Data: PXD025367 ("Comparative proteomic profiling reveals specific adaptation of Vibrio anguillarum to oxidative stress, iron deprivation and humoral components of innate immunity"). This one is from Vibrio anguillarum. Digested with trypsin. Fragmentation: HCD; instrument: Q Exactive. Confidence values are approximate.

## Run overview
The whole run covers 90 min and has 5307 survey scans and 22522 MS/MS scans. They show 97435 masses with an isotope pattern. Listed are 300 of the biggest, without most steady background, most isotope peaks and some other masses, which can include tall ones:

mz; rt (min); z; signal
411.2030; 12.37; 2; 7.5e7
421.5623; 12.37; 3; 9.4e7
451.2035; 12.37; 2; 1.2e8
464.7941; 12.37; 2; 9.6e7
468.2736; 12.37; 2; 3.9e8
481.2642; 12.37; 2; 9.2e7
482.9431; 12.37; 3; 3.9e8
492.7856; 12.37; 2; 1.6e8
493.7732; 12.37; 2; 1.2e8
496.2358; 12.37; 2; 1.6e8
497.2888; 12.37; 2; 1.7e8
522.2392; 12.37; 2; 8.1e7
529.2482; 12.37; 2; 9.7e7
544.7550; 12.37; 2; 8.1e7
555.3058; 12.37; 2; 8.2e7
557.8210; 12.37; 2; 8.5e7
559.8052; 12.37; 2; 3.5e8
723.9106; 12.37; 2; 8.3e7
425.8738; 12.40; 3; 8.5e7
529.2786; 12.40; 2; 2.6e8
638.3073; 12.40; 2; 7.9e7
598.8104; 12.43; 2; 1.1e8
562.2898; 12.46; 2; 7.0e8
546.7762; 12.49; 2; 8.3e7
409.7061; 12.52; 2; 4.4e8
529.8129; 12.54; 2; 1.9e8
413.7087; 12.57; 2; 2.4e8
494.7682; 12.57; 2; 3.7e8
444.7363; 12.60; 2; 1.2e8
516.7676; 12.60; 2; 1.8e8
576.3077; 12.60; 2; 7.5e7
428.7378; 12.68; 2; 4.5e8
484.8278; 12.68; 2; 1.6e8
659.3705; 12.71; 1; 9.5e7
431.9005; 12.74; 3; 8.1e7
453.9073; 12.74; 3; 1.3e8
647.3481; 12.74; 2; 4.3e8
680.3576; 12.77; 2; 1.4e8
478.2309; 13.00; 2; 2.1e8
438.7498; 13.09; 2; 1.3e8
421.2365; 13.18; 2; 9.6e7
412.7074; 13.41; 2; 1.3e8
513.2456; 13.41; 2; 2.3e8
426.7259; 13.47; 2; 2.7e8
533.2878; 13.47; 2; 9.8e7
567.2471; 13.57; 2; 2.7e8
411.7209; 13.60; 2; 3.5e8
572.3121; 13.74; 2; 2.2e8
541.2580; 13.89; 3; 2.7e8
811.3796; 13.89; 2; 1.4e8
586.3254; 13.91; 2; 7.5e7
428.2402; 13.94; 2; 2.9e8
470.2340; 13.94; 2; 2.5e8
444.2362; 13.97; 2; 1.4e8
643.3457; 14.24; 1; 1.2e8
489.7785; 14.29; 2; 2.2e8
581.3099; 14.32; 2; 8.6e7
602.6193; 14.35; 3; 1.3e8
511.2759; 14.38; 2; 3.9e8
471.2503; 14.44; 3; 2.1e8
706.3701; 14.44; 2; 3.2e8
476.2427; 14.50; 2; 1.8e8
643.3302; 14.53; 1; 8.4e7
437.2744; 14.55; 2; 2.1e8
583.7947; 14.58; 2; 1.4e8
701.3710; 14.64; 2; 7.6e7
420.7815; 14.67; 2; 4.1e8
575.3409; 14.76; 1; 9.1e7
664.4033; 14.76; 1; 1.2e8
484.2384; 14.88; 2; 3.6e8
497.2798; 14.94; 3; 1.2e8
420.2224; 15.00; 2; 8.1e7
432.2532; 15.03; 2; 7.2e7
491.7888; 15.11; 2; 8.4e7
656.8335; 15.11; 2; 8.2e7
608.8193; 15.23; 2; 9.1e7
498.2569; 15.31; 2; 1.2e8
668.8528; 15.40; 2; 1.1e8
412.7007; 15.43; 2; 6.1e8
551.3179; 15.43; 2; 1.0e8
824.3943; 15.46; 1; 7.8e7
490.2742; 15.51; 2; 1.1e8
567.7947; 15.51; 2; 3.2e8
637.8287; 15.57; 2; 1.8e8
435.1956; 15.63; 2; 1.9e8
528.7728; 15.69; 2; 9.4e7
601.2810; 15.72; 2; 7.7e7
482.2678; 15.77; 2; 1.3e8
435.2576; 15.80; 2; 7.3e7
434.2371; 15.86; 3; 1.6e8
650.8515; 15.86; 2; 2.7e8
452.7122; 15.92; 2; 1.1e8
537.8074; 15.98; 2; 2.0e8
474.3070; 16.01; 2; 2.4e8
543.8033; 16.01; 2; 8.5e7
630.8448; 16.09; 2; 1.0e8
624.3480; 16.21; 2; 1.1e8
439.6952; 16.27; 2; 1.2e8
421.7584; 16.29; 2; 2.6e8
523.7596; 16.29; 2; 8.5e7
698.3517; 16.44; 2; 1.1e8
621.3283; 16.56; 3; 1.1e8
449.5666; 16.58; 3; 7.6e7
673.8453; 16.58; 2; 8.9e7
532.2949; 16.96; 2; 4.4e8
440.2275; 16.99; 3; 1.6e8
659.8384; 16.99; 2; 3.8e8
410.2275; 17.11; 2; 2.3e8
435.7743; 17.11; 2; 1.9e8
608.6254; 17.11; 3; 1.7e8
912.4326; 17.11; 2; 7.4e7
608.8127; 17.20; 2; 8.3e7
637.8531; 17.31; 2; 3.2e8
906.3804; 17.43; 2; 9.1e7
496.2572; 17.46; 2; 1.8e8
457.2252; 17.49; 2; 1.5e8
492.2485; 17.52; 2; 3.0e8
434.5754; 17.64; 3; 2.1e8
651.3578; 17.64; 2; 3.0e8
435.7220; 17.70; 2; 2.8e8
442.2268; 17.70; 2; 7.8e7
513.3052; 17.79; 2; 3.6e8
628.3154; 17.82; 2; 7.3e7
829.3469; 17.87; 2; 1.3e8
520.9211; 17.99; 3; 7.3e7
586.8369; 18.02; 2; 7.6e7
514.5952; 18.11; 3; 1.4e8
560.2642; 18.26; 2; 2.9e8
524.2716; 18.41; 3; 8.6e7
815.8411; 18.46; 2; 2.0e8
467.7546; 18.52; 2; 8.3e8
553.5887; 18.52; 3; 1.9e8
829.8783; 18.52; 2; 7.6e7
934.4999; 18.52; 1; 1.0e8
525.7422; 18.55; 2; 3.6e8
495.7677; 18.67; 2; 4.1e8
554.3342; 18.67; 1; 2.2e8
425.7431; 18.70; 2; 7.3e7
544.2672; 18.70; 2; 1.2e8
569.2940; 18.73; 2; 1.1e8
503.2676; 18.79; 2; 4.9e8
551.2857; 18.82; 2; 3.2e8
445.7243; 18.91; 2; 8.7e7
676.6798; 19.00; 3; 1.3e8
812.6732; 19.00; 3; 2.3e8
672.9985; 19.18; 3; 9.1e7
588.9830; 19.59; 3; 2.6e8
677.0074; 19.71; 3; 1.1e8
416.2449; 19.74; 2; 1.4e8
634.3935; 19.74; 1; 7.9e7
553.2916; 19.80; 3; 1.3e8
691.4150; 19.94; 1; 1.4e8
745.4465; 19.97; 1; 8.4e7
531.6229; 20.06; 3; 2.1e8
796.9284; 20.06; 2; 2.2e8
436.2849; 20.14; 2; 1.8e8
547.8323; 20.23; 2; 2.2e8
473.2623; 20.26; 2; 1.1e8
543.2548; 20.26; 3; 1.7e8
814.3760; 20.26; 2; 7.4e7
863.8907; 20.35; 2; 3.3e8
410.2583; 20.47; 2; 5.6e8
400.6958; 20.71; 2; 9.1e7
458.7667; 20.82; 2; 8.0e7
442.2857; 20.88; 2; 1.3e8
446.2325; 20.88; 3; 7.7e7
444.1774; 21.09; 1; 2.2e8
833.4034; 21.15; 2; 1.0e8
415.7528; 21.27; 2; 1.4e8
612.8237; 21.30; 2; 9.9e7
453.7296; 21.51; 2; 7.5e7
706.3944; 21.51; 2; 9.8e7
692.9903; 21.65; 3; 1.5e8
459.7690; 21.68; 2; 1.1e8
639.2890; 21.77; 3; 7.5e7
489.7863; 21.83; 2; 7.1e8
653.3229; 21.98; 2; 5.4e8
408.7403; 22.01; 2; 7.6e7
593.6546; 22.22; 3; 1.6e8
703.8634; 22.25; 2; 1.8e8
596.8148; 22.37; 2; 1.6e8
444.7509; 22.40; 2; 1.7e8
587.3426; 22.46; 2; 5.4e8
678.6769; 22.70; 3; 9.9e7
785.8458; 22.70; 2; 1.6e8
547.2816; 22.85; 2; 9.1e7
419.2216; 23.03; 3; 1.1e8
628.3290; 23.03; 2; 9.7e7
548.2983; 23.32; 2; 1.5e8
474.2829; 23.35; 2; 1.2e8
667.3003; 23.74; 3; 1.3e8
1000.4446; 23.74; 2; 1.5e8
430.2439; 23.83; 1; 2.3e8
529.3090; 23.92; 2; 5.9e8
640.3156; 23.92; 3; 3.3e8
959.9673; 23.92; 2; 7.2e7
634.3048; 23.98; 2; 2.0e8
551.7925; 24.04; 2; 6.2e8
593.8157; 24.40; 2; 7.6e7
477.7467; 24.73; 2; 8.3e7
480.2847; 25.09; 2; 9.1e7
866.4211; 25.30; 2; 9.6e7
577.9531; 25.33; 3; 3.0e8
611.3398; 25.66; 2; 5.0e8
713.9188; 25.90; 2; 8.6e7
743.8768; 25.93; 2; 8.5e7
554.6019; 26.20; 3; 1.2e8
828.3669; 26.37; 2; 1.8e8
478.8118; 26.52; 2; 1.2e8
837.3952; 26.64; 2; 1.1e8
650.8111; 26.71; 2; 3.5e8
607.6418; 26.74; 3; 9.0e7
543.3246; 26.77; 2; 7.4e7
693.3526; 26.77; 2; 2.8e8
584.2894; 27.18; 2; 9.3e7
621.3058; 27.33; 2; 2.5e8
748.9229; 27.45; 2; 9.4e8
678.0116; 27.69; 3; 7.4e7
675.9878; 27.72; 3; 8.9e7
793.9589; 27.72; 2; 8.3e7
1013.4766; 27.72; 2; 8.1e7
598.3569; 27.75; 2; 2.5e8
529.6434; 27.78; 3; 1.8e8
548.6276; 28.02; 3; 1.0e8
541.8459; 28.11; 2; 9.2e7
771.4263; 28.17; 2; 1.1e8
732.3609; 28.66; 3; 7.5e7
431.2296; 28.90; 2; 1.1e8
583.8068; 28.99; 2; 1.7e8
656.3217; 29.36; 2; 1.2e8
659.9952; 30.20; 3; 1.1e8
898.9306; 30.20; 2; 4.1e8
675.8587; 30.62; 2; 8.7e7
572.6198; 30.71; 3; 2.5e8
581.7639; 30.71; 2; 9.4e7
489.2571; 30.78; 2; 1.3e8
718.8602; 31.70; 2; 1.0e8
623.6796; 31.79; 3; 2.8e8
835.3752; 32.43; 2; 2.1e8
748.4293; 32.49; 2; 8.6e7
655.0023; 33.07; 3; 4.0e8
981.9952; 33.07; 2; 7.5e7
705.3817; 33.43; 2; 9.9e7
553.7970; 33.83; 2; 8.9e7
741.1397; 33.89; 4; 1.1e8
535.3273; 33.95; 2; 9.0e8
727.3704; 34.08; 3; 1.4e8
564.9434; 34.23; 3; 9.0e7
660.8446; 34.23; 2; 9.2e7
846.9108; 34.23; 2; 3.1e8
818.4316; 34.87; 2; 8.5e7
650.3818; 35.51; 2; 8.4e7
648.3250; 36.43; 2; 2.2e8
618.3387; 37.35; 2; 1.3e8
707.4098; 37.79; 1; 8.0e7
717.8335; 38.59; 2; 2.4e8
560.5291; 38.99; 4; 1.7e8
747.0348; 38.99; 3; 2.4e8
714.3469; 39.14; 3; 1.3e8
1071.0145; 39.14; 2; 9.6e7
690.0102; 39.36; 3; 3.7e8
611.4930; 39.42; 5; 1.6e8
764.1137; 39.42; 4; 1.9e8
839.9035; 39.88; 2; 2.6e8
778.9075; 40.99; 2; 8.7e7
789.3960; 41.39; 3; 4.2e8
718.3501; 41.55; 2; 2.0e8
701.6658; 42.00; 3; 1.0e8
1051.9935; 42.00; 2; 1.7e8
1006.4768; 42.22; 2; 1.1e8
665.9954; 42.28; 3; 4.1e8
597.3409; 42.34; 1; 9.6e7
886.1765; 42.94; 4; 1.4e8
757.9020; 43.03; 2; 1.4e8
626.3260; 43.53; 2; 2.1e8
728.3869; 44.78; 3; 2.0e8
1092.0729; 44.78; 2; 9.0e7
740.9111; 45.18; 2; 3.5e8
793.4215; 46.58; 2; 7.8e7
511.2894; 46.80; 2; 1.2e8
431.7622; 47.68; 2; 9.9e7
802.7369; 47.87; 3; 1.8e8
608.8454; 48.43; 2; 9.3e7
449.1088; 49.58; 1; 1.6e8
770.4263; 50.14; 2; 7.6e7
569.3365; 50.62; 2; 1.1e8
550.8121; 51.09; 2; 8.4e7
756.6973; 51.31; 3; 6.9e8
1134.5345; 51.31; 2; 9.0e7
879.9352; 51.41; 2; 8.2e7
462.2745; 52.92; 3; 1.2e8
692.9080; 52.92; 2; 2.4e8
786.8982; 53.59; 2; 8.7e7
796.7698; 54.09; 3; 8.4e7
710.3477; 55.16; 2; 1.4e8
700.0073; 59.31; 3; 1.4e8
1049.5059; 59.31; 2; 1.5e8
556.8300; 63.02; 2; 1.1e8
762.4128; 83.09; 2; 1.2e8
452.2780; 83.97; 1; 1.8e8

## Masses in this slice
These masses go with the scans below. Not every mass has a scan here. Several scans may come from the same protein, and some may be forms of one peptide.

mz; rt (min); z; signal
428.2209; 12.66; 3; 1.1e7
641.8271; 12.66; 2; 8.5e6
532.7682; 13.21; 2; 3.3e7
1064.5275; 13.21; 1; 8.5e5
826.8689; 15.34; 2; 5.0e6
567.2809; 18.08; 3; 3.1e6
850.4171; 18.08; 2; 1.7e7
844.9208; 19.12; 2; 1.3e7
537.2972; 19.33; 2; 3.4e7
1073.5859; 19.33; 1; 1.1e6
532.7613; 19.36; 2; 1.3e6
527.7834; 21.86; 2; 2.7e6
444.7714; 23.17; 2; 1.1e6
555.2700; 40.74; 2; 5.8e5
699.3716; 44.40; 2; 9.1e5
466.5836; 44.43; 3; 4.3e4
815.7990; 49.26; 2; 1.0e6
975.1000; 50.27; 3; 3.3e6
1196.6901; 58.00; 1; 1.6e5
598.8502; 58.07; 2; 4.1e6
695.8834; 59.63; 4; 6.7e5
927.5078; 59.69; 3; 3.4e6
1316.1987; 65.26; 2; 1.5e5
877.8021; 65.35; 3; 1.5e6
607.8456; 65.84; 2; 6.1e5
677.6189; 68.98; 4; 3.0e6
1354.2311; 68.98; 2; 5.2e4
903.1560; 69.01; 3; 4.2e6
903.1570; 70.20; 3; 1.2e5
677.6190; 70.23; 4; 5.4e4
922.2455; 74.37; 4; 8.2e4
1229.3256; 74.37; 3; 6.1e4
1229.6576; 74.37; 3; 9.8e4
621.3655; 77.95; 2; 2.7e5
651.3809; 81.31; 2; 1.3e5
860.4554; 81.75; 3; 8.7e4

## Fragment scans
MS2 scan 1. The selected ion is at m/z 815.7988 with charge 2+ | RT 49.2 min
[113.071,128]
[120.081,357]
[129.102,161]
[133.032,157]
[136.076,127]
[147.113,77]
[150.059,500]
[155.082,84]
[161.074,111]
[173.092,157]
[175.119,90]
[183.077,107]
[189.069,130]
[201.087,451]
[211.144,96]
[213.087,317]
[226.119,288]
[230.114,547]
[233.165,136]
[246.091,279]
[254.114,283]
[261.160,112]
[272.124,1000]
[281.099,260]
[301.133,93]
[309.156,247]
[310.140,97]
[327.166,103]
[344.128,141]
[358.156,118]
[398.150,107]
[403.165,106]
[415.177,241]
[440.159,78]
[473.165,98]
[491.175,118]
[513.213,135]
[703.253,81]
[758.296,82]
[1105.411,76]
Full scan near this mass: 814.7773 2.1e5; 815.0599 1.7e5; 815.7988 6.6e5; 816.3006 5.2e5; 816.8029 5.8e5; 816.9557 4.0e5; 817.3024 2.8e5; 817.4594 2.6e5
Sequences that fit: {"EAAMPDMGGMGGMGGMM": "90%"}
Annotation: 150.06 -> y1, 281.10 -> y2, 201.09 -> b2, 272.12 -> b3, 403.17 -> b4, 1105.41 -> b12, 183.08 -> b2-18, 254.11 -> b3-18, 173.09 -> a2, 246.09 -> MGG internal, 344.13 -> MPD internal

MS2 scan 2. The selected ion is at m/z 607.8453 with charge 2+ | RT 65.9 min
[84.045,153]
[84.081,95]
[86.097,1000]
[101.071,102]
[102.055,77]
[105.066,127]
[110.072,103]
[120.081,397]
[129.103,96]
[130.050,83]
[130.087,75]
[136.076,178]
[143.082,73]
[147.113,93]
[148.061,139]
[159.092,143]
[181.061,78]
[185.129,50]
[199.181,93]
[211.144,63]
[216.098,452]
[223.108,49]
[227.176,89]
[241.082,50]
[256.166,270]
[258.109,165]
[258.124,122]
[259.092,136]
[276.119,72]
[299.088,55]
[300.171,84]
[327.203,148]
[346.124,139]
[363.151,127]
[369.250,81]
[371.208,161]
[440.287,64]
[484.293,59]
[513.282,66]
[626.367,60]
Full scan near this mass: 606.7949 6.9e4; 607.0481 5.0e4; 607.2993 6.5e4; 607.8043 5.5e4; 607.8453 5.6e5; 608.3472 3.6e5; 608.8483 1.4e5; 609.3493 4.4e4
Sequences that fit: {"AAILAWLISQE": "99%"}
Annotation: 148.06 -> y1, 276.12 -> y2, 363.15 -> y3, 143.08 -> b2, 256.17 -> b3, 369.25 -> b4, 440.29 -> b5, 626.37 -> b6, 130.05 -> y1-18, 258.11 -> y2-18, 259.09 -> y2-17, 346.12 -> y3-17, 185.13 -> AI internal, 199.18 -> IL-28 internal, 216.10 -> SQ internal, 227.18 -> IL internal, 258.12 -> AW internal, 300.17 -> WL internal, 371.21 -> LAW internal, 484.29 -> ILAW internal, 84.05 -> E-18 immonium, 86.10 -> L/I immonium, 101.07 -> Q immonium, 102.06 -> E immonium, 159.09 -> W immonium

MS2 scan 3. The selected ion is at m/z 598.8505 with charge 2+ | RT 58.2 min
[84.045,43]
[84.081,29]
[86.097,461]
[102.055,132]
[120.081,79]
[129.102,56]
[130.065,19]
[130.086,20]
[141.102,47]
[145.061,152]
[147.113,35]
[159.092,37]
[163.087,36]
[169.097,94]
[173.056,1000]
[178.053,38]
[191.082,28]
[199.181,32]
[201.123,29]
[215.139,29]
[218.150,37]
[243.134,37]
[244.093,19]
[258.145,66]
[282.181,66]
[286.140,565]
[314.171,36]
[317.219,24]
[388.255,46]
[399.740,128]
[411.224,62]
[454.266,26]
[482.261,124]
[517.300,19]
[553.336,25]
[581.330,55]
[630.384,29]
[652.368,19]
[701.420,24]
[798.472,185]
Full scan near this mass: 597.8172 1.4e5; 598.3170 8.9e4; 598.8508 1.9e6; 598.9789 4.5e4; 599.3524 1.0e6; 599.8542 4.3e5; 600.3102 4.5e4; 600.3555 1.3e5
Sequences that fit: {"(+43.01)-ELLPALEAVAK": "90%"}
Annotation: 147.11 -> y1, 218.15 -> y2, 317.22 -> y3, 388.26 -> y4, 517.30 -> y5, 630.38 -> y6, 701.42 -> y7, 798.47 -> y8, 399.74 -> y8^2, 173.06 -> b1, 286.14 -> b2, 129.10 -> y1-18, 130.09 -> y1-17, 201.12 -> y2-17, 145.06 -> a1, 258.15 -> a2, 141.10 -> PA-28 internal, 169.10 -> PA internal, 215.14 -> LE-28 internal, 243.13 -> LE internal, 282.18 -> LPA internal, 314.17 -> ALE internal, 411.22 -> PALE internal, 482.26 -> PALEA internal, 581.33 -> PALEAV internal, 84.05 -> E-18 immonium, 84.08 -> K-17 immonium, 86.10 -> L/I immonium, 102.06 -> E immonium

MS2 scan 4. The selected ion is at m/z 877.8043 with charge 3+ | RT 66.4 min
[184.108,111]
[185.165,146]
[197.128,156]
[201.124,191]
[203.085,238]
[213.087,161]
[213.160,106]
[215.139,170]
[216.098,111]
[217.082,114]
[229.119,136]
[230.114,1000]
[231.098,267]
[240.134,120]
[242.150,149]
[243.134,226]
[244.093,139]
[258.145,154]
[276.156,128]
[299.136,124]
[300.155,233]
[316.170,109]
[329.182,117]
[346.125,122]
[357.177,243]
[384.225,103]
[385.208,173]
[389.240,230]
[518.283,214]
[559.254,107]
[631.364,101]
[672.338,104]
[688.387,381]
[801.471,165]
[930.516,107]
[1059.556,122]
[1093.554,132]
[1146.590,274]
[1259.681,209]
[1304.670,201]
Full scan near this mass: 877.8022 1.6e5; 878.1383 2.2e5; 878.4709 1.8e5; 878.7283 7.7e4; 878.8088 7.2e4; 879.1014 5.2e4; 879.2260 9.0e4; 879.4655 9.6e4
Sequences that fit: {"AMLQDIATLTGGTVISEEIGLELEK": "99%"}
Annotation: 276.16 -> y2, 389.24 -> y3, 518.28 -> y4, 631.36 -> y5, 688.39 -> y6, 801.47 -> y7, 930.52 -> y8, 1059.56 -> y9, 1146.59 -> y10, 1259.68 -> y11, 203.09 -> b2, 316.17 -> b3, 559.25 -> b5, 672.34 -> b6, 258.15 -> y2-18, 216.10 -> TGG internal, 300.16 -> DIA internal, 329.18 -> LTGG internal, 346.13 -> SEE internal, 357.18 -> LQD internal

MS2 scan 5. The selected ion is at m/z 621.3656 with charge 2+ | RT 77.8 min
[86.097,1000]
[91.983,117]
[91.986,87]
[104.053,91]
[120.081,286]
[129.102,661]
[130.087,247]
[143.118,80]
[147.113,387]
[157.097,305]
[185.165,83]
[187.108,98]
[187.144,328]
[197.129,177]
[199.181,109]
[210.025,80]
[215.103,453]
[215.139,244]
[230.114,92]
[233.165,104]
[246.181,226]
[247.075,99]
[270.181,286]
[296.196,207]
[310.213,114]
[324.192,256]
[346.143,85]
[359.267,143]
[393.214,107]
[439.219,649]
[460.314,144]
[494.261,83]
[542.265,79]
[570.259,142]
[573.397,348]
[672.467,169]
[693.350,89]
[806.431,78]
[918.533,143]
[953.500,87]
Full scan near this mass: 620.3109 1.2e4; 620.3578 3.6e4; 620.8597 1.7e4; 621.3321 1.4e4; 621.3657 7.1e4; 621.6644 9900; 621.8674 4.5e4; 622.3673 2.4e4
Sequences that fit: {"(-17.03)-QLVDMVLTLVK": "99%"}
Annotation: 147.11 -> y1, 246.18 -> y2, 359.27 -> y3, 460.31 -> y4, 573.40 -> y5, 672.47 -> y6, 918.53 -> y8, 324.19 -> b3, 439.22 -> b4, 570.26 -> b5, 129.10 -> y1-18, 130.09 -> y1-17, 197.13 -> a2, 296.20 -> a3, 542.27 -> a5, 187.11 -> VD-28 internal, 187.14 -> LT-28 internal, 215.10 -> VD internal, 215.14 -> LT internal, 247.08 -> DM internal, 346.14 -> VDM internal, 86.10 -> L/I immonium, 104.05 -> M immonium

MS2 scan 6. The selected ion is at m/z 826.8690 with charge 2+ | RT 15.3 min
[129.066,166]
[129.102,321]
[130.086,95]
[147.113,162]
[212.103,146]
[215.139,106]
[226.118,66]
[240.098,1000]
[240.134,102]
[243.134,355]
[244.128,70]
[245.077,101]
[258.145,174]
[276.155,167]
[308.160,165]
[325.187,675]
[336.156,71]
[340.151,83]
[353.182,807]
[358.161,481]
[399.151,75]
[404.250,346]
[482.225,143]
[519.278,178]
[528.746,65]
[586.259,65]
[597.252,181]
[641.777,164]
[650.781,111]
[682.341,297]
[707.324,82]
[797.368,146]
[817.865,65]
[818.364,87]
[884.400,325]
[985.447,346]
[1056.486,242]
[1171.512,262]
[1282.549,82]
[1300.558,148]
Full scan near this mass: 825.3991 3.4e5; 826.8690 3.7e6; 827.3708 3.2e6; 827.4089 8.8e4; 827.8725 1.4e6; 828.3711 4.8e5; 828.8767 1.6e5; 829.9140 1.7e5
Sequences that fit: {"(-17.03)-QQIEDATSDYDKEK": "99%"}
Annotation: 147.11 -> y1, 276.16 -> y2, 404.25 -> y3, 519.28 -> y4, 682.34 -> y5, 797.37 -> y6, 884.40 -> y7, 985.45 -> y8, 1056.49 -> y9, 528.75 -> y9^2, 1171.51 -> y10, 586.26 -> y10^2, 1300.56 -> y11, 650.78 -> y11^2, 707.32 -> y12^2, 240.10 -> b2, 353.18 -> b3, 482.23 -> b4, 597.25 -> b5, 129.10 -> y1-18, 130.09 -> y1-17, 258.15 -> y2-18, 1282.55 -> y11-18, 641.78 -> y11-18^2, 336.16 -> b3-17, 212.10 -> a2, 325.19 -> a3, 817.87 -> parent-18^2, 215.14 -> IE-28 internal, 243.13 -> IE internal, 244.13 -> DK internal, 245.08 -> ED internal, 340.15 -> IED-18 internal, 358.16 -> IED internal, 818.36 -> parent-18^2 M+1

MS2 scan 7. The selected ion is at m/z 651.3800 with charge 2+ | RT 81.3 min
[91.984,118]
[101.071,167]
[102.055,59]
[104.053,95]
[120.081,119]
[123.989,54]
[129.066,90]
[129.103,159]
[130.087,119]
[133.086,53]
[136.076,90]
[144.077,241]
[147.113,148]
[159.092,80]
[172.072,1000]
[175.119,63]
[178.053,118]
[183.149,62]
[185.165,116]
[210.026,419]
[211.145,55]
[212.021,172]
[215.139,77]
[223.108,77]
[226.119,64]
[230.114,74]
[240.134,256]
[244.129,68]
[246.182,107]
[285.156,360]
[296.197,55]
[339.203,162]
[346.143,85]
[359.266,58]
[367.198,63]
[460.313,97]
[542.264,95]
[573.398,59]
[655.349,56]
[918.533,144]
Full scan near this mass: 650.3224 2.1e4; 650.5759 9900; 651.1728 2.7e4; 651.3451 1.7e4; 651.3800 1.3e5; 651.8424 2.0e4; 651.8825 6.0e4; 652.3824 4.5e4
Relative to scan 5, this peptide measures about 60.03 Da heavier. Recurring here: that scan's y1, y2, y3, y4, y5 and y8.
Sequences that fit: {"(+43.01)-QLVDMVLTLVK": "90%"}
Annotation: 147.11 -> y1, 246.18 -> y2, 359.27 -> y3, 460.31 -> y4, 573.40 -> y5, 918.53 -> y8, 172.07 -> b1, 285.16 -> b2, 129.10 -> y1-18, 130.09 -> y1-17, 367.20 -> b3-17, 144.08 -> a1, 215.14 -> LT internal, 346.14 -> VDM internal, 101.07 -> Q immonium, 104.05 -> M immonium

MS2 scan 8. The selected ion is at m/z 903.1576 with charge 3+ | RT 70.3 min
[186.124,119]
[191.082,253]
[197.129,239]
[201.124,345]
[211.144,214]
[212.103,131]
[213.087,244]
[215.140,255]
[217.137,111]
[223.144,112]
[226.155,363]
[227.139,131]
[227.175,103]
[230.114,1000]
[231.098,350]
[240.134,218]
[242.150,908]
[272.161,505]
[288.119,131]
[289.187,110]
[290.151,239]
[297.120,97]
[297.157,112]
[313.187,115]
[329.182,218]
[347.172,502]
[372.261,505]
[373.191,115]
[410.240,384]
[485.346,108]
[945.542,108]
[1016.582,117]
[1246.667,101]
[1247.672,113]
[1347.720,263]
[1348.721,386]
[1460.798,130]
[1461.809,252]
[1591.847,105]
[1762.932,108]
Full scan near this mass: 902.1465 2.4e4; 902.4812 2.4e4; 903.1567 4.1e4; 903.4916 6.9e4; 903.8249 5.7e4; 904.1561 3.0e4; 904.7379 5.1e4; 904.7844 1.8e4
Sequences that fit: {"SALQFAASVAGLMITTEAMVTELPKK": "90%"}
Annotation: 372.26 -> y3, 485.35 -> y4, 945.54 -> y8, 1016.58 -> y9, 1246.67 -> y11, 1347.72 -> y12, 1460.80 -> y13, 1591.85 -> y14, 272.16 -> b3, 212.10 -> AAS-18 internal, 230.11 -> AAS internal, 242.15 -> AGL internal, 290.15 -> FAA internal, 313.19 -> ALQ internal, 329.18 -> AASV internal, 347.17 -> QFA internal, 373.19 -> AGLM internal, 1247.67 -> y11 M+1, 1348.72 -> y12 M+1

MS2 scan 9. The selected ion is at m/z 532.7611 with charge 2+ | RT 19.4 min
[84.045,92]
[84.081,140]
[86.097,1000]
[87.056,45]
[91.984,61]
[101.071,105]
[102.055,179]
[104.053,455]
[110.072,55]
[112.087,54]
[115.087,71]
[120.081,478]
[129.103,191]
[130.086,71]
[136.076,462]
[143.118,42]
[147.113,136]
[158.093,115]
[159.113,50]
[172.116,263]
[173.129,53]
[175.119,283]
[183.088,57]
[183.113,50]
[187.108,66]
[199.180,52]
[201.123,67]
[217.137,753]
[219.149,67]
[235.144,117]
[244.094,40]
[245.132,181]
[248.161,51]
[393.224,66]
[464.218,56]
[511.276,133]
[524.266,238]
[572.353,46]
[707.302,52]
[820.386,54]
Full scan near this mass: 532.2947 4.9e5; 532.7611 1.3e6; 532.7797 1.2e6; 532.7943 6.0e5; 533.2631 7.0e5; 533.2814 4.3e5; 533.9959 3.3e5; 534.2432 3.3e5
Sequences that fit: {"MLIDQMGEK": "99%"}
Annotation: 147.11 -> y1, 464.22 -> y4, 707.30 -> y6, 820.39 -> y7, 245.13 -> b2, 129.10 -> y1-18, 130.09 -> y1-17, 217.14 -> a2, 244.09 -> DQ internal, 84.05 -> E-18 immonium, 84.08 -> K-17 immonium, 86.10 -> L/I immonium, 101.07 -> Q immonium, 102.06 -> E immonium, 104.05 -> M immonium

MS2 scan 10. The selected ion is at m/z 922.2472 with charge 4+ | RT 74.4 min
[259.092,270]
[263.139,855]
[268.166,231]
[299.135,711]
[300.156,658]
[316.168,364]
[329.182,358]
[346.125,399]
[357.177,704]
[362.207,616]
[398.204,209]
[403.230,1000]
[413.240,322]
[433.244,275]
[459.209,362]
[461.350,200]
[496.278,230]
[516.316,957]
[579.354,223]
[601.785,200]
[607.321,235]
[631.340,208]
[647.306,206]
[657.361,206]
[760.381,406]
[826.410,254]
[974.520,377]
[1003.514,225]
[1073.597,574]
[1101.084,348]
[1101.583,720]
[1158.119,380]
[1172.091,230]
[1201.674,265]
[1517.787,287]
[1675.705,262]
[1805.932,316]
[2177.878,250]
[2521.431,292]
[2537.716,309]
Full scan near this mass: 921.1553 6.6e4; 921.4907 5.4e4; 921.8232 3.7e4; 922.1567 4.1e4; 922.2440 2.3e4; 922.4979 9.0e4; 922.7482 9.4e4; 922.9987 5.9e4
Sequences that fit: {"AMLQDIATLTGGTVISEEIGLELEKVTLEDLGQAK": "90%"}
Annotation: 403.23 -> y4, 516.32 -> y5, 631.34 -> y6, 760.38 -> y7, 974.52 -> y9, 1073.60 -> y10, 1201.67 -> y11, 1101.08 -> y20^2, 316.17 -> b3, 329.18 -> y3-17, 657.36 -> y12-17^2, 826.41 -> b8-18, 300.16 -> DIA internal, 346.13 -> SEE internal, 357.18 -> LQD internal, 413.24 -> EIGL internal, 459.21 -> ISEE internal, 1101.58 -> y20^2 M+1

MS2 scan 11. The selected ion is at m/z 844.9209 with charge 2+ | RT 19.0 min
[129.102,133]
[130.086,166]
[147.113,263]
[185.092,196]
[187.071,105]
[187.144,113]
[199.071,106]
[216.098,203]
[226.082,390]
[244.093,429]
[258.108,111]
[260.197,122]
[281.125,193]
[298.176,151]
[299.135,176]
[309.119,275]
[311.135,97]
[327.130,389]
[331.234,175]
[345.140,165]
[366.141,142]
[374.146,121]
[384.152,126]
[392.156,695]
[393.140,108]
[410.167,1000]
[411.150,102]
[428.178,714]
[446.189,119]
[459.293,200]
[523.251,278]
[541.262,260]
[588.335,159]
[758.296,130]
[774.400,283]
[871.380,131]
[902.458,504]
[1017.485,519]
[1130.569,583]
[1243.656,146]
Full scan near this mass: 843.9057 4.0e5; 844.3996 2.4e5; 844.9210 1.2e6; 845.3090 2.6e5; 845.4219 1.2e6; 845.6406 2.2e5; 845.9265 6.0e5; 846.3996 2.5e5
Sequences that fit: {"ENTTIIDGAGEEQAIK": "99%"}
Annotation: 147.11 -> y1, 260.20 -> y2, 331.23 -> y3, 459.29 -> y4, 588.34 -> y5, 774.40 -> y7, 902.46 -> y9, 1017.49 -> y10, 1130.57 -> y11, 1243.66 -> y12, 244.09 -> b2, 345.14 -> b3, 446.19 -> b4, 129.10 -> y1-18, 130.09 -> y1-17, 226.08 -> b2-18, 327.13 -> b3-18, 428.18 -> b4-18, 541.26 -> b5-18, 216.10 -> a2, 187.07 -> GE internal, 258.11 -> EQ internal

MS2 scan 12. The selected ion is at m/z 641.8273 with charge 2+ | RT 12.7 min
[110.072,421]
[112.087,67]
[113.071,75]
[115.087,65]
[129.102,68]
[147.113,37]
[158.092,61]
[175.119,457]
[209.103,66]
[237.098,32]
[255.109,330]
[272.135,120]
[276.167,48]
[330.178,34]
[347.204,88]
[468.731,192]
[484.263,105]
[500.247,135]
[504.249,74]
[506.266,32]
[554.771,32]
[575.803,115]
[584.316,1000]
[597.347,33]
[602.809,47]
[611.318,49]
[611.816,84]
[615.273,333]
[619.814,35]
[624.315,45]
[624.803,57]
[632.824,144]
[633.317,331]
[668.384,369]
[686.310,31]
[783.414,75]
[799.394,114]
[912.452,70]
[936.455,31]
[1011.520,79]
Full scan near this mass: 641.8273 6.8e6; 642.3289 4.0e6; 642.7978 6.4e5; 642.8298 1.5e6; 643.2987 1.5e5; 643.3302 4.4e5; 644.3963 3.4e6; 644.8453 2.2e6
Sequences that fit: {"DRVEDALHATR": "99%"}
Annotation: 175.12 -> y1, 276.17 -> y2, 347.20 -> y3, 484.26 -> y4, 597.35 -> y5, 668.38 -> y6, 783.41 -> y7, 912.45 -> y8, 1011.52 -> y9, 506.27 -> y9^2, 584.32 -> y10^2, 272.14 -> b2, 500.25 -> b4, 615.27 -> b5, 686.31 -> b6, 799.39 -> b7, 936.46 -> b8, 468.73 -> b8^2, 504.25 -> b9^2, 554.77 -> b10^2, 158.09 -> y1-17, 330.18 -> y3-17, 575.80 -> y10-17^2, 255.11 -> b2-17, 632.82 -> parent-18^2, 633.32 -> parent-17^2, 209.10 -> HA internal, 110.07 -> H immonium, 112.09 -> R-17 immonium

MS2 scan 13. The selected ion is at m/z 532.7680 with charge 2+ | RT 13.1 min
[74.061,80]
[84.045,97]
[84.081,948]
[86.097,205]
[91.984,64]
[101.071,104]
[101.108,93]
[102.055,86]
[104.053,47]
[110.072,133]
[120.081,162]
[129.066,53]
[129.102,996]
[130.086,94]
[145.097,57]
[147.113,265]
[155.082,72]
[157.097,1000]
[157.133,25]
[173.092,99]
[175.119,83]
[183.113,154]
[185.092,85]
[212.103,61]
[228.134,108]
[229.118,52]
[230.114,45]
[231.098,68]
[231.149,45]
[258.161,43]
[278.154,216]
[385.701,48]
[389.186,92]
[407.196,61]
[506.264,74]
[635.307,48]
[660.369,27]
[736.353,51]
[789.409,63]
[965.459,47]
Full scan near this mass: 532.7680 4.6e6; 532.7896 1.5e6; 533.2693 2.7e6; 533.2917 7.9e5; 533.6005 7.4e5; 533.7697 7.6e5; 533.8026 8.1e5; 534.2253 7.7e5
Sequences that fit: {"VGATTEVEMK": "99%"}
Annotation: 147.11 -> y1, 278.15 -> y2, 407.20 -> y3, 506.26 -> y4, 635.31 -> y5, 736.35 -> y6, 965.46 -> y9, 157.10 -> b2, 228.13 -> b3, 130.09 -> y1-17, 389.19 -> y3-18, 129.10 -> a2, 101.07 -> GA-28 internal, 129.07 -> GA internal, 145.10 -> AT-28 internal, 155.08 -> AT-18 internal, 173.09 -> AT internal, 212.10 -> GAT-18 internal, 229.12 -> EV internal, 230.11 -> GAT internal, 231.10 -> TE internal, 74.06 -> T immonium, 84.05 -> E-18 immonium, 84.08 -> K-17 immonium, 101.11 -> K immonium, 102.06 -> E immonium, 104.05 -> M immonium

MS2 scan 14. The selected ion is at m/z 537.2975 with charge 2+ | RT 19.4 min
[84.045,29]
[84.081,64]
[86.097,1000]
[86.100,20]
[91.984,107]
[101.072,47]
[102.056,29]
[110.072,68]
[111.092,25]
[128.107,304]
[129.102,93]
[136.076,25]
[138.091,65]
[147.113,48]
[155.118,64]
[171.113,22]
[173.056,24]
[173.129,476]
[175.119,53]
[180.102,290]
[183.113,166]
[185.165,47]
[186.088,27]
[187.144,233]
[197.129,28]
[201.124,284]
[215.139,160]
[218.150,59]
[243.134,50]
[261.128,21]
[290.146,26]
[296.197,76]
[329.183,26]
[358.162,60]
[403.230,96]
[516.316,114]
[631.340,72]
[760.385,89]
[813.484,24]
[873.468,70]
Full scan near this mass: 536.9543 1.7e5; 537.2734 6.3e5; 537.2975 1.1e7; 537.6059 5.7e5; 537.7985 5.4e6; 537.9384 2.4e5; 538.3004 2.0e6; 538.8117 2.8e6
Compared with scan 10, this peptide measures about 2612.38 Da lighter. The peaks in common include that scan's y4, y5, y6 and y7.
Sequences that fit: {"VTLEDLGQAK": "99%"}
Annotation: 147.11 -> y1, 218.15 -> y2, 403.23 -> y4, 516.32 -> y5, 631.34 -> y6, 760.39 -> y7, 873.47 -> y8, 201.12 -> b2, 129.10 -> y1-18, 329.18 -> y3-17, 183.11 -> b2-18, 296.20 -> b3-18, 173.13 -> a2, 171.11 -> LG internal, 186.09 -> GQ internal, 187.14 -> TL-28 internal, 197.13 -> TL-18 internal, 215.14 -> TL internal, 243.13 -> LE internal, 358.16 -> LED internal, 84.05 -> E-18 immonium, 84.08 -> K-17 immonium, 86.10 -> L/I immonium, 101.07 -> Q immonium, 102.06 -> E immonium

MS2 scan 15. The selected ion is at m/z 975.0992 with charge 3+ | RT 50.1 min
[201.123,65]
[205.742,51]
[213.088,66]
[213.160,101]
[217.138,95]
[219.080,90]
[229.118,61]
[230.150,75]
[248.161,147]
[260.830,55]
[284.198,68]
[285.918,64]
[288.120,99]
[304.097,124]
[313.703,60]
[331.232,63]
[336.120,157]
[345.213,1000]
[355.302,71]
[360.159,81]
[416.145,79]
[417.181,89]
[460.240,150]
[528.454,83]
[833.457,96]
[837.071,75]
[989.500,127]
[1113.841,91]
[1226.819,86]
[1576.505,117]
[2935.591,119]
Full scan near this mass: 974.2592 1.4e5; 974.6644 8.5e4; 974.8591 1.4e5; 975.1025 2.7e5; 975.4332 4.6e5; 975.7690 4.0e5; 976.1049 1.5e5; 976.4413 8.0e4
Sequences that fit: {"AGEGNYGYNAATGEYGDMIDMGILDPTK": "60%"}
Annotation: 248.16 -> y2, 345.21 -> y3, 460.24 -> y4, 989.50 -> y9, 230.15 -> y2-18, 201.12 -> ID-28 internal, 213.09 -> DP internal, 229.12 -> ID internal, 284.20 -> GIL internal, 288.12 -> TGE internal, 304.10 -> GDM internal, 336.12 -> YGD internal, 360.16 -> DMI internal, 417.18 -> GDMI internal

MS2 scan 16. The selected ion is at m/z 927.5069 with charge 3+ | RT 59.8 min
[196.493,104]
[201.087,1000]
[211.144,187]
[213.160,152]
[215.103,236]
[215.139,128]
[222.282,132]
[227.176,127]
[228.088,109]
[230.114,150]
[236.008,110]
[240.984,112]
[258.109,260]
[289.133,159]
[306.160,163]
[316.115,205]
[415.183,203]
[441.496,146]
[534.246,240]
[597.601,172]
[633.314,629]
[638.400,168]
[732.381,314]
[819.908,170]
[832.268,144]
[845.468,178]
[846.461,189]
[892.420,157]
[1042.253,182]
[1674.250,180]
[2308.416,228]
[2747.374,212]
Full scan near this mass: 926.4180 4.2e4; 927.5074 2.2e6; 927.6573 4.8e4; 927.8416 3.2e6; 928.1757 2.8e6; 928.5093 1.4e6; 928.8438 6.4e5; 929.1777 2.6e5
Sequences that fit: {"ASRPLLIVAEDVEGEALATLVVNNMR": "60%"}
Annotation: 306.16 -> y2, 534.25 -> y4, 633.31 -> y5, 732.38 -> y6, 845.47 -> y7, 638.40 -> b6, 289.13 -> y2-17, 258.11 -> GEA internal, 316.12 -> AED internal, 415.18 -> VAED internal

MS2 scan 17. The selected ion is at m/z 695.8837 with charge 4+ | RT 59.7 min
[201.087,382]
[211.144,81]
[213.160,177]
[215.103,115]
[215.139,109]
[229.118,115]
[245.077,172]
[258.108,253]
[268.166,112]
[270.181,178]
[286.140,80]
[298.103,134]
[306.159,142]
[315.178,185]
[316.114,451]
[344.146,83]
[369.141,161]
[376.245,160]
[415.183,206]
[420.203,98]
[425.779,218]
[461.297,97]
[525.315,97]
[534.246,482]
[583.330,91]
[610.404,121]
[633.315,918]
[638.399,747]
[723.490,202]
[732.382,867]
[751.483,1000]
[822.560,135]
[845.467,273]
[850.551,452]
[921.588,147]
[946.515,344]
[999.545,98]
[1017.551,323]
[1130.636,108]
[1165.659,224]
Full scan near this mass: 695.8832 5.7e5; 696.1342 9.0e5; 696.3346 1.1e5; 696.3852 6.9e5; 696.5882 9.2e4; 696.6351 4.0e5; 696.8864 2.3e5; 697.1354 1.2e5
Sequences that fit: {"ASRPLLIVAEDVEGEALATLVVNNMR": "99%"}
Annotation: 306.16 -> y2, 420.20 -> y3, 534.25 -> y4, 633.32 -> y5, 732.38 -> y6, 845.47 -> y7, 946.52 -> y8, 1017.55 -> y9, 1130.64 -> y10, 315.18 -> b3, 525.32 -> b5, 638.40 -> b6, 751.48 -> b7, 376.25 -> b7^2, 850.55 -> b8, 425.78 -> b8^2, 921.59 -> b9, 461.30 -> b9^2, 1165.66 -> b11, 583.33 -> b11^2, 999.55 -> y9-18, 610.40 -> a6, 723.49 -> a7, 822.56 -> a8, 201.09 -> AE internal, 211.14 -> PL internal, 213.16 -> IV internal, 215.10 -> DV internal, 215.14 -> TL internal, 229.12 -> VE internal, 245.08 -> ED internal, 258.11 -> GEA internal, 286.14 -> VEG internal, 298.10 -> AED-18 internal, 316.11 -> AED internal, 344.15 -> EDV internal, 415.18 -> VAED internal

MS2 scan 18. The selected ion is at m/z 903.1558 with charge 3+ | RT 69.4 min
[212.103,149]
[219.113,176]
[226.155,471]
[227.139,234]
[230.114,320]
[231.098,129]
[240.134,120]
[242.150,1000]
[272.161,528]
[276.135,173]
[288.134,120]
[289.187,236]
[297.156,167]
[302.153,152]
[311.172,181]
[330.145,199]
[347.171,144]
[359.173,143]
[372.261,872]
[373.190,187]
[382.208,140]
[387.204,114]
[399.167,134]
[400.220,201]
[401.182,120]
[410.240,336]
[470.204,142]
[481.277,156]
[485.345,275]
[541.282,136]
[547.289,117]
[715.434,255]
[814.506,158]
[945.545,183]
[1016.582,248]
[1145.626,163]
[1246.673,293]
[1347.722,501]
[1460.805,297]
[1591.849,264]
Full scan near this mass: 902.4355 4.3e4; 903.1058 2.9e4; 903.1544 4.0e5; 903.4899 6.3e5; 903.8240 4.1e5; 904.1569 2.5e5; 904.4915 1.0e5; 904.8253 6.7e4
Same precursor as scan 8. The peaks in common include scan 8's y3, y4, y8, y9, y11, y12, y13 and y14.
Sequences that fit: {"SALQFAASVAGLMITTEAMVTELPKK": "99%"}
Annotation: 372.26 -> y3, 485.35 -> y4, 715.43 -> y6, 814.51 -> y7, 945.55 -> y8, 1016.58 -> y9, 1145.63 -> y10, 1246.67 -> y11, 1347.72 -> y12, 1460.81 -> y13, 1591.85 -> y14, 272.16 -> b3, 400.22 -> b4, 547.29 -> b5, 382.21 -> b4-18, 212.10 -> AAS-18 internal, 219.11 -> FA internal, 226.16 -> PK internal, 230.11 -> AAS internal, 231.10 -> TE internal, 242.15 -> LQ internal, 276.14 -> QF internal, 302.15 -> GLM internal, 347.17 -> QFA internal, 373.19 -> AGLM internal

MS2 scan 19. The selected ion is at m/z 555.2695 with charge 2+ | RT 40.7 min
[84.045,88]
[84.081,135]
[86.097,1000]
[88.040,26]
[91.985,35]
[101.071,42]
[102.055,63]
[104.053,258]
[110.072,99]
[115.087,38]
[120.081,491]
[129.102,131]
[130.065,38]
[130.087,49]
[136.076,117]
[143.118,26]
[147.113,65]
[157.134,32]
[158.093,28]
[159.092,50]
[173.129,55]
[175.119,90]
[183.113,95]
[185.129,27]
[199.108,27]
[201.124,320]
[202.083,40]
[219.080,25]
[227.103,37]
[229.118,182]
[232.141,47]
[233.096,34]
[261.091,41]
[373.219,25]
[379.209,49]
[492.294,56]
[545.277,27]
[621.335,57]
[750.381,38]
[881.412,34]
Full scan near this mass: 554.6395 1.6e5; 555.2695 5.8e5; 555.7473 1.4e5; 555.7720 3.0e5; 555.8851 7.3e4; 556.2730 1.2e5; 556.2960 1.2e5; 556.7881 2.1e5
Sequences that fit: {"LDMEELFGR": "99%"}
Annotation: 175.12 -> y1, 232.14 -> y2, 379.21 -> y3, 492.29 -> y4, 621.34 -> y5, 750.38 -> y6, 881.41 -> y7, 229.12 -> b2, 158.09 -> y1-17, 201.12 -> a2, 233.10 -> ME-28 internal, 261.09 -> ME internal, 84.05 -> E-18 immonium, 86.10 -> L/I immonium, 88.04 -> D immonium, 102.06 -> E immonium, 104.05 -> M immonium, 120.08 -> F immonium

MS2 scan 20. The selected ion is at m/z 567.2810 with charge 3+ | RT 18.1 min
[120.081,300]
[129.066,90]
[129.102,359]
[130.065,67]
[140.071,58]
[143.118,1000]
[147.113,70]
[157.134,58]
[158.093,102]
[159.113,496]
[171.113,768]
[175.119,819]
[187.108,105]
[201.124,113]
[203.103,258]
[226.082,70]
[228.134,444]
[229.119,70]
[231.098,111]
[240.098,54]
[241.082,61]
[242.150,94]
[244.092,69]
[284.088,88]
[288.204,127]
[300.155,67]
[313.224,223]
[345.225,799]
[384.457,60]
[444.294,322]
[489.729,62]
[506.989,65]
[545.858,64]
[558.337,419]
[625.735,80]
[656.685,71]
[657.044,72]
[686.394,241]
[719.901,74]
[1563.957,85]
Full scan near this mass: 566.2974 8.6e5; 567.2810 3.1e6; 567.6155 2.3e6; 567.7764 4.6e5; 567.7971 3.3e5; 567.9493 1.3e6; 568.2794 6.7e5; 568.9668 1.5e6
Sequences that fit: {"VAGLEGDNEEQNVGIR": "99%"}
Annotation: 175.12 -> y1, 288.20 -> y2, 345.23 -> y3, 444.29 -> y4, 558.34 -> y5, 686.39 -> y6, 171.11 -> b2, 228.13 -> b3, 158.09 -> y1-17, 143.12 -> a2, 129.07 -> AG internal, 226.08 -> NE-18 internal, 242.15 -> AGL internal, 244.09 -> NE internal, 300.16 -> GLE internal

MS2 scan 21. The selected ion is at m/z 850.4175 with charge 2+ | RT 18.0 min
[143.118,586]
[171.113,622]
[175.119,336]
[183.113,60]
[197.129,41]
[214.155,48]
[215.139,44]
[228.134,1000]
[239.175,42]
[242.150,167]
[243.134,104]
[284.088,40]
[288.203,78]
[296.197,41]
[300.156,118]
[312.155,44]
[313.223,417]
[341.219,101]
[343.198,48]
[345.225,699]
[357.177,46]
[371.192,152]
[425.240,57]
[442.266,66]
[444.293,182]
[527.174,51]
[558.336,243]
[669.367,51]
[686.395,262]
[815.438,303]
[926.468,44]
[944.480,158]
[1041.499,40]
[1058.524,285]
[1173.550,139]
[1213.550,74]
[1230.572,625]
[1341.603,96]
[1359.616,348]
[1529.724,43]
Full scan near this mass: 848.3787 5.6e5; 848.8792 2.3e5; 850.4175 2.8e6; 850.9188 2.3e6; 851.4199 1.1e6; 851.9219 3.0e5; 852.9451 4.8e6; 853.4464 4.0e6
The same neutral mass as scan 20, in a different charge state and at about the same time. Recurring here: that scan's b2, b3, y1, y2, y3, y4, y5 and y6.
Sequences that fit: {"VAGLEGDNEEQNVGIR": "99%"}
Annotation: 175.12 -> y1, 288.20 -> y2, 345.23 -> y3, 444.29 -> y4, 558.34 -> y5, 686.40 -> y6, 815.44 -> y7, 944.48 -> y8, 1058.52 -> y9, 1173.55 -> y10, 1230.57 -> y11, 1359.62 -> y12, 1529.72 -> y14, 171.11 -> b2, 228.13 -> b3, 341.22 -> b4, 669.37 -> y6-17, 926.47 -> y8-18, 1041.50 -> y9-17, 1213.55 -> y11-17, 1341.60 -> y12-18, 143.12 -> a2, 313.22 -> a4, 215.14 -> LE-28 internal, 242.15 -> AGL internal, 243.13 -> LE internal, 300.16 -> GLE internal, 357.18 -> GLEG internal, 371.19 -> AGLE internal

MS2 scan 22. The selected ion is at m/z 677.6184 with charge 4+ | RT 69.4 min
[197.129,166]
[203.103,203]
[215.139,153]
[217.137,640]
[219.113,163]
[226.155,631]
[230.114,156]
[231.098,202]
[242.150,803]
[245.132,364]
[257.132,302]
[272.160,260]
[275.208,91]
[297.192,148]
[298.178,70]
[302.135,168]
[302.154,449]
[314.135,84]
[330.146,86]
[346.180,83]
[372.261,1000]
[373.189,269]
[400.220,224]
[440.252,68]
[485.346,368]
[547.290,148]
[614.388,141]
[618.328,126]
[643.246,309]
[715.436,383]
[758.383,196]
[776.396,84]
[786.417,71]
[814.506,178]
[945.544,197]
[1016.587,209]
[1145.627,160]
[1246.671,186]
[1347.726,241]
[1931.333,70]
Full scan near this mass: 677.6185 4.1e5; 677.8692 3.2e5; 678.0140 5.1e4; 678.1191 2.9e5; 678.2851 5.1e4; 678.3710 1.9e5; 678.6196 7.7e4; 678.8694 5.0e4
Same neutral mass as scan 18, in a different charge state and at about the same time. The peaks in common include that scan's y4, y6, y7, y8, y9, y10, y11 and y12.
Sequences that fit: {"SALQFAASVAGLMITTEAMVTELPKK": "99%"}
Annotation: 275.21 -> y2, 372.26 -> y3, 485.35 -> y4, 614.39 -> y5, 715.44 -> y6, 814.51 -> y7, 945.54 -> y8, 1016.59 -> y9, 1145.63 -> y10, 1246.67 -> y11, 1347.73 -> y12, 272.16 -> b3, 400.22 -> b4, 547.29 -> b5, 618.33 -> b6, 776.40 -> b8, 758.38 -> b8-18, 197.13 -> IT-18 internal, 203.10 -> TT internal, 215.14 -> IT internal, 217.14 -> LM-28 internal, 219.11 -> FA internal, 226.16 -> PK internal, 230.11 -> AAS internal, 231.10 -> TE internal, 242.15 -> LQ internal, 245.13 -> LM internal, 302.14 -> TEA internal, 302.15 -> GLM internal, 346.18 -> MIT internal, 373.19 -> AGLM internal

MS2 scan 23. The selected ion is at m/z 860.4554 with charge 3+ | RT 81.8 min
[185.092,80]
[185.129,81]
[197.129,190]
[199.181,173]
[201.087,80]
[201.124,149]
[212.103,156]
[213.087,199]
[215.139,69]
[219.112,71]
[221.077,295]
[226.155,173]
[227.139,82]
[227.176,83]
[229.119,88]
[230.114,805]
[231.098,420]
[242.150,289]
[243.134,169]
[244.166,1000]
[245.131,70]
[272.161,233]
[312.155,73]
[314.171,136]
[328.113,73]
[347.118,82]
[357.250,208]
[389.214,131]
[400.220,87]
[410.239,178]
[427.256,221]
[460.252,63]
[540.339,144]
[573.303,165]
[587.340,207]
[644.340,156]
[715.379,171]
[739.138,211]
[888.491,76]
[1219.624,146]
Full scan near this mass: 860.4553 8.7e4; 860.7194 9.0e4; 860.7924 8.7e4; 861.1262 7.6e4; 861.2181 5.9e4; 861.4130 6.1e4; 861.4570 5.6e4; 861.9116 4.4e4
Compared with scan 22, the neutral mass is about 128.10 Da lighter. The peaks in common include scan 22's b3 and b4. Shifted by that mass: that scan's y3 to 244.17 (y2 here), y4 to 357.25 (y3 here), y6 to 587.34 (y5 here), y9 to 888.49 (y8 here), y12 to 1219.62 (y11 here).
Sequences that fit: {"SALQFAASVAGLMITTEAMVTELPK": "90%"}
Annotation: 244.17 -> y2, 357.25 -> y3, 587.34 -> y5, 888.49 -> y8, 1219.62 -> y11, 272.16 -> b3, 400.22 -> b4, 226.16 -> y2-18, 227.14 -> y2-17, 212.10 -> AAS-18 internal, 230.11 -> AAS internal, 242.15 -> AGL internal

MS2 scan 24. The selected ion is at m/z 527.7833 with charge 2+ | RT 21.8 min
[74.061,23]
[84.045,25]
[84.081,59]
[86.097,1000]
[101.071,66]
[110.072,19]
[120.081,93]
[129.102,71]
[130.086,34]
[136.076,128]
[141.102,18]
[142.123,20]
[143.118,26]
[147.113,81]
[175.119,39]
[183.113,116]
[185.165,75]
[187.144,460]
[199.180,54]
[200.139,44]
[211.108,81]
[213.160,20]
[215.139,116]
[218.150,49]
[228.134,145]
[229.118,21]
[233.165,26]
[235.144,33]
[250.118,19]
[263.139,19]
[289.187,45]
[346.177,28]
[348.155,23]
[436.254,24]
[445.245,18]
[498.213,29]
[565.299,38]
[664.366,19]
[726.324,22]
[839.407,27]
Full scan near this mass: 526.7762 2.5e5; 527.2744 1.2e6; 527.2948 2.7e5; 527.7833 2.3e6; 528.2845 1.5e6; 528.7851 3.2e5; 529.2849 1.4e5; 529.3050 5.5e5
Sequences that fit: {"LNYVEFAAK": "99%"}
Annotation: 147.11 -> y1, 218.15 -> y2, 289.19 -> y3, 436.25 -> y4, 565.30 -> y5, 664.37 -> y6, 228.13 -> b2, 129.10 -> y1-18, 130.09 -> y1-17, 211.11 -> b2-17, 200.14 -> a2, 229.12 -> VE internal, 235.14 -> YV-28 internal, 263.14 -> YV internal, 348.16 -> EFA internal, 84.05 -> E-18 immonium, 84.08 -> K-17 immonium, 86.10 -> L/I immonium, 120.08 -> F immonium, 136.08 -> Y immonium

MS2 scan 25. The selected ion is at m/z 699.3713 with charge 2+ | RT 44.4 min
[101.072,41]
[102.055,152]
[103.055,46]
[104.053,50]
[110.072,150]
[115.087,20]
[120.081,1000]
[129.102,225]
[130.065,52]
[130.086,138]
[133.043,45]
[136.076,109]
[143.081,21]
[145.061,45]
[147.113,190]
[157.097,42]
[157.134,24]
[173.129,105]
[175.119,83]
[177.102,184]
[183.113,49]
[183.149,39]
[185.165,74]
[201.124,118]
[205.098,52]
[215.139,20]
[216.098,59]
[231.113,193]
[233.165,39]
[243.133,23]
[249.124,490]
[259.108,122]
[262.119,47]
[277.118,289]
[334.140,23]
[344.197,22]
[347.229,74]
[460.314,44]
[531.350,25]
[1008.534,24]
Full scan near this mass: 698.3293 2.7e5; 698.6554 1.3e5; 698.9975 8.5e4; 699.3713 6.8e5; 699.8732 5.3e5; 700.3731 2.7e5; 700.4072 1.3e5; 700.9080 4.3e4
Sequences that fit: {"EFISGAFDALSLK": "99%"}
Annotation: 147.11 -> y1, 347.23 -> y3, 460.31 -> y4, 531.35 -> y5, 1008.53 -> y10, 277.12 -> b2, 129.10 -> y1-18, 130.09 -> y1-17, 259.11 -> b2-18, 102.06 -> a1, 249.12 -> a2, 145.06 -> SG internal, 173.13 -> IS-28 internal, 183.11 -> IS-18 internal, 201.12 -> IS internal, 216.10 -> SGA internal, 334.14 -> AFD internal, 120.08 -> F immonium

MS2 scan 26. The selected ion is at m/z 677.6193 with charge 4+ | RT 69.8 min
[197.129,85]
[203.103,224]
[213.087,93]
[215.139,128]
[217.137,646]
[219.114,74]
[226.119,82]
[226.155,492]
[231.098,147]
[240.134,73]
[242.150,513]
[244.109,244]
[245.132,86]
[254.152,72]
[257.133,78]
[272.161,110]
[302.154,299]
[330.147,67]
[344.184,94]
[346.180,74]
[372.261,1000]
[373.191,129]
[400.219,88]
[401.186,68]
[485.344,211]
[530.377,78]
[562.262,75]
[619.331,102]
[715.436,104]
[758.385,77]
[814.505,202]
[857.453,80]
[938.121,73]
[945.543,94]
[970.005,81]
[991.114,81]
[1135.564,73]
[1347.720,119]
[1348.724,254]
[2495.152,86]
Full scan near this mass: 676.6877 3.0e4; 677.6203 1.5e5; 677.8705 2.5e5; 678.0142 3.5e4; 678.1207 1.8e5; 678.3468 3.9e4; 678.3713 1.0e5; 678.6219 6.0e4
Same neutral mass as scan 18, in a different charge state and at about the same time. The peaks in common include that scan's b3, b4, y3, y4, y6, y7, y8 and y12.
Sequences that fit: {"SALQFAASVAGLMITTEAMVTELPKK": "90%"}
Annotation: 372.26 -> y3, 485.34 -> y4, 715.44 -> y6, 814.51 -> y7, 945.54 -> y8, 1347.72 -> y12, 272.16 -> b3, 400.22 -> b4, 254.15 -> b3-18, 758.39 -> b8-18, 857.45 -> b9-18, 242.15 -> AGL internal, 302.15 -> GLM internal, 344.18 -> TEL internal, 346.18 -> MIT internal, 373.19 -> AGLM internal

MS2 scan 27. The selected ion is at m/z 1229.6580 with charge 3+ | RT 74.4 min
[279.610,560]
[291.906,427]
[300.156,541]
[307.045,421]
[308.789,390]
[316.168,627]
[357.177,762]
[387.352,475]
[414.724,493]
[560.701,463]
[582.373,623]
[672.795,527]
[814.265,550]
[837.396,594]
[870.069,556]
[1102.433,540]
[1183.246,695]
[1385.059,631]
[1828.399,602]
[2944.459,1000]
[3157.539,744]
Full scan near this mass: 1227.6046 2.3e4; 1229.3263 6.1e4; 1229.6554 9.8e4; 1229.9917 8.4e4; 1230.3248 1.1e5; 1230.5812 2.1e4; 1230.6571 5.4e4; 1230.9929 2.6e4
Sequences that fit: unassigned

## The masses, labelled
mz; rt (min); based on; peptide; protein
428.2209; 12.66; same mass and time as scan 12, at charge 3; DRVEDALHATR; groL
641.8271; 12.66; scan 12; DRVEDALHATR; groL
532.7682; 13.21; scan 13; VGATTEVEMK; groL
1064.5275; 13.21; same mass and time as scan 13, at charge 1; VGATTEVEMK; groL
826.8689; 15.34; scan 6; (-17.03)-QQIEDATSDYDKEK; groL
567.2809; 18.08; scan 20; VAGLEGDNEEQNVGIR; groL
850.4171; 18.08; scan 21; VAGLEGDNEEQNVGIR; groL
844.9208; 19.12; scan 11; ENTTIIDGAGEEQAIK; groL
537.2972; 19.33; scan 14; VTLEDLGQAK; groL
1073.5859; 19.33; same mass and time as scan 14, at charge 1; VTLEDLGQAK; groL
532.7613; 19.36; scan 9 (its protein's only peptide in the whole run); MLIDQMGEK; Transcriptional regulator (A0A289GHK9) (rests on one peptide)
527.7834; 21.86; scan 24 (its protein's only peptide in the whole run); LNYVEFAAK; VOC family protein (A0AAW4AK51) (rests on one peptide)
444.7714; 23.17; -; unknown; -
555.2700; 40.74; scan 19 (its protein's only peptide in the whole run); LDMEELFGR; era (rests on one peptide)
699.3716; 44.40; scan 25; EFISGAFDALSLK; DUF2884 family protein (A0AAW4B7T3)
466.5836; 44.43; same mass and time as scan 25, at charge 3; EFISGAFDALSLK; DUF2884 family protein (A0AAW4B7T3)
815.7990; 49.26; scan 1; EAAMPDMGGMGGMGGMM; groL
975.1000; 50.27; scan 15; AGEGNYGYNAATGEYGDMIDMGILDPTK (uncertain); groL, if the peptide is right
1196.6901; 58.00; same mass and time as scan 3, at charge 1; (+43.01)-ELLPALEAVAK; groL
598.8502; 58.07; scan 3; (+43.01)-ELLPALEAVAK; groL
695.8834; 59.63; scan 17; ASRPLLIVAEDVEGEALATLVVNNMR; groL
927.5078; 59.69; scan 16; ASRPLLIVAEDVEGEALATLVVNNMR (uncertain); groL, if the peptide is right
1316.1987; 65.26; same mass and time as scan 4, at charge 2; AMLQDIATLTGGTVISEEIGLELEK; groL
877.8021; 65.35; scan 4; AMLQDIATLTGGTVISEEIGLELEK; groL
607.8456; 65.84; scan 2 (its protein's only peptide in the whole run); AAILAWLISQE; DUF2057 domain-containing protein (A0AAW4AKX4) (rests on one peptide)
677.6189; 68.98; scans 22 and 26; SALQFAASVAGLMITTEAMVTELPKK; groL
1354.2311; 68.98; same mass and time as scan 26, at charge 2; SALQFAASVAGLMITTEAMVTELPKK; groL
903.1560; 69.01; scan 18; SALQFAASVAGLMITTEAMVTELPKK; groL
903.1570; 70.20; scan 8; SALQFAASVAGLMITTEAMVTELPKK; groL
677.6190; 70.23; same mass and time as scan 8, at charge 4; SALQFAASVAGLMITTEAMVTELPKK; groL
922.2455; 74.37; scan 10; AMLQDIATLTGGTVISEEIGLELEKVTLEDLGQAK; groL
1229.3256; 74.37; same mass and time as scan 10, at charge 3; AMLQDIATLTGGTVISEEIGLELEKVTLEDLGQAK; groL
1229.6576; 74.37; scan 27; unknown; -
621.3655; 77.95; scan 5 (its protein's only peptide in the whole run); (-17.03)-QLVDMVLTLVK; fliH (rests on one peptide)
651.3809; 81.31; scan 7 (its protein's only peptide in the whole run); (+43.01)-QLVDMVLTLVK; fliH (rests on one peptide)
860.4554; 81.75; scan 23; SALQFAASVAGLMITTEAMVTELPK; groL

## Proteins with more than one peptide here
- Scans 1, 3, 4, 6, 8, 10, 11, 12, 13, 14, 17, 18, 20, 21, 22, 23 and 26: 13 peptides of Chaperonin GroEL (groL, A0ABD4KMS5). These scans cover residues 232-268, 287-321, 328-343, 351-364, 381-390, 394-404, 426-441 and 502-544 of its 544 residues. Scans 15 and 16 may belong here too.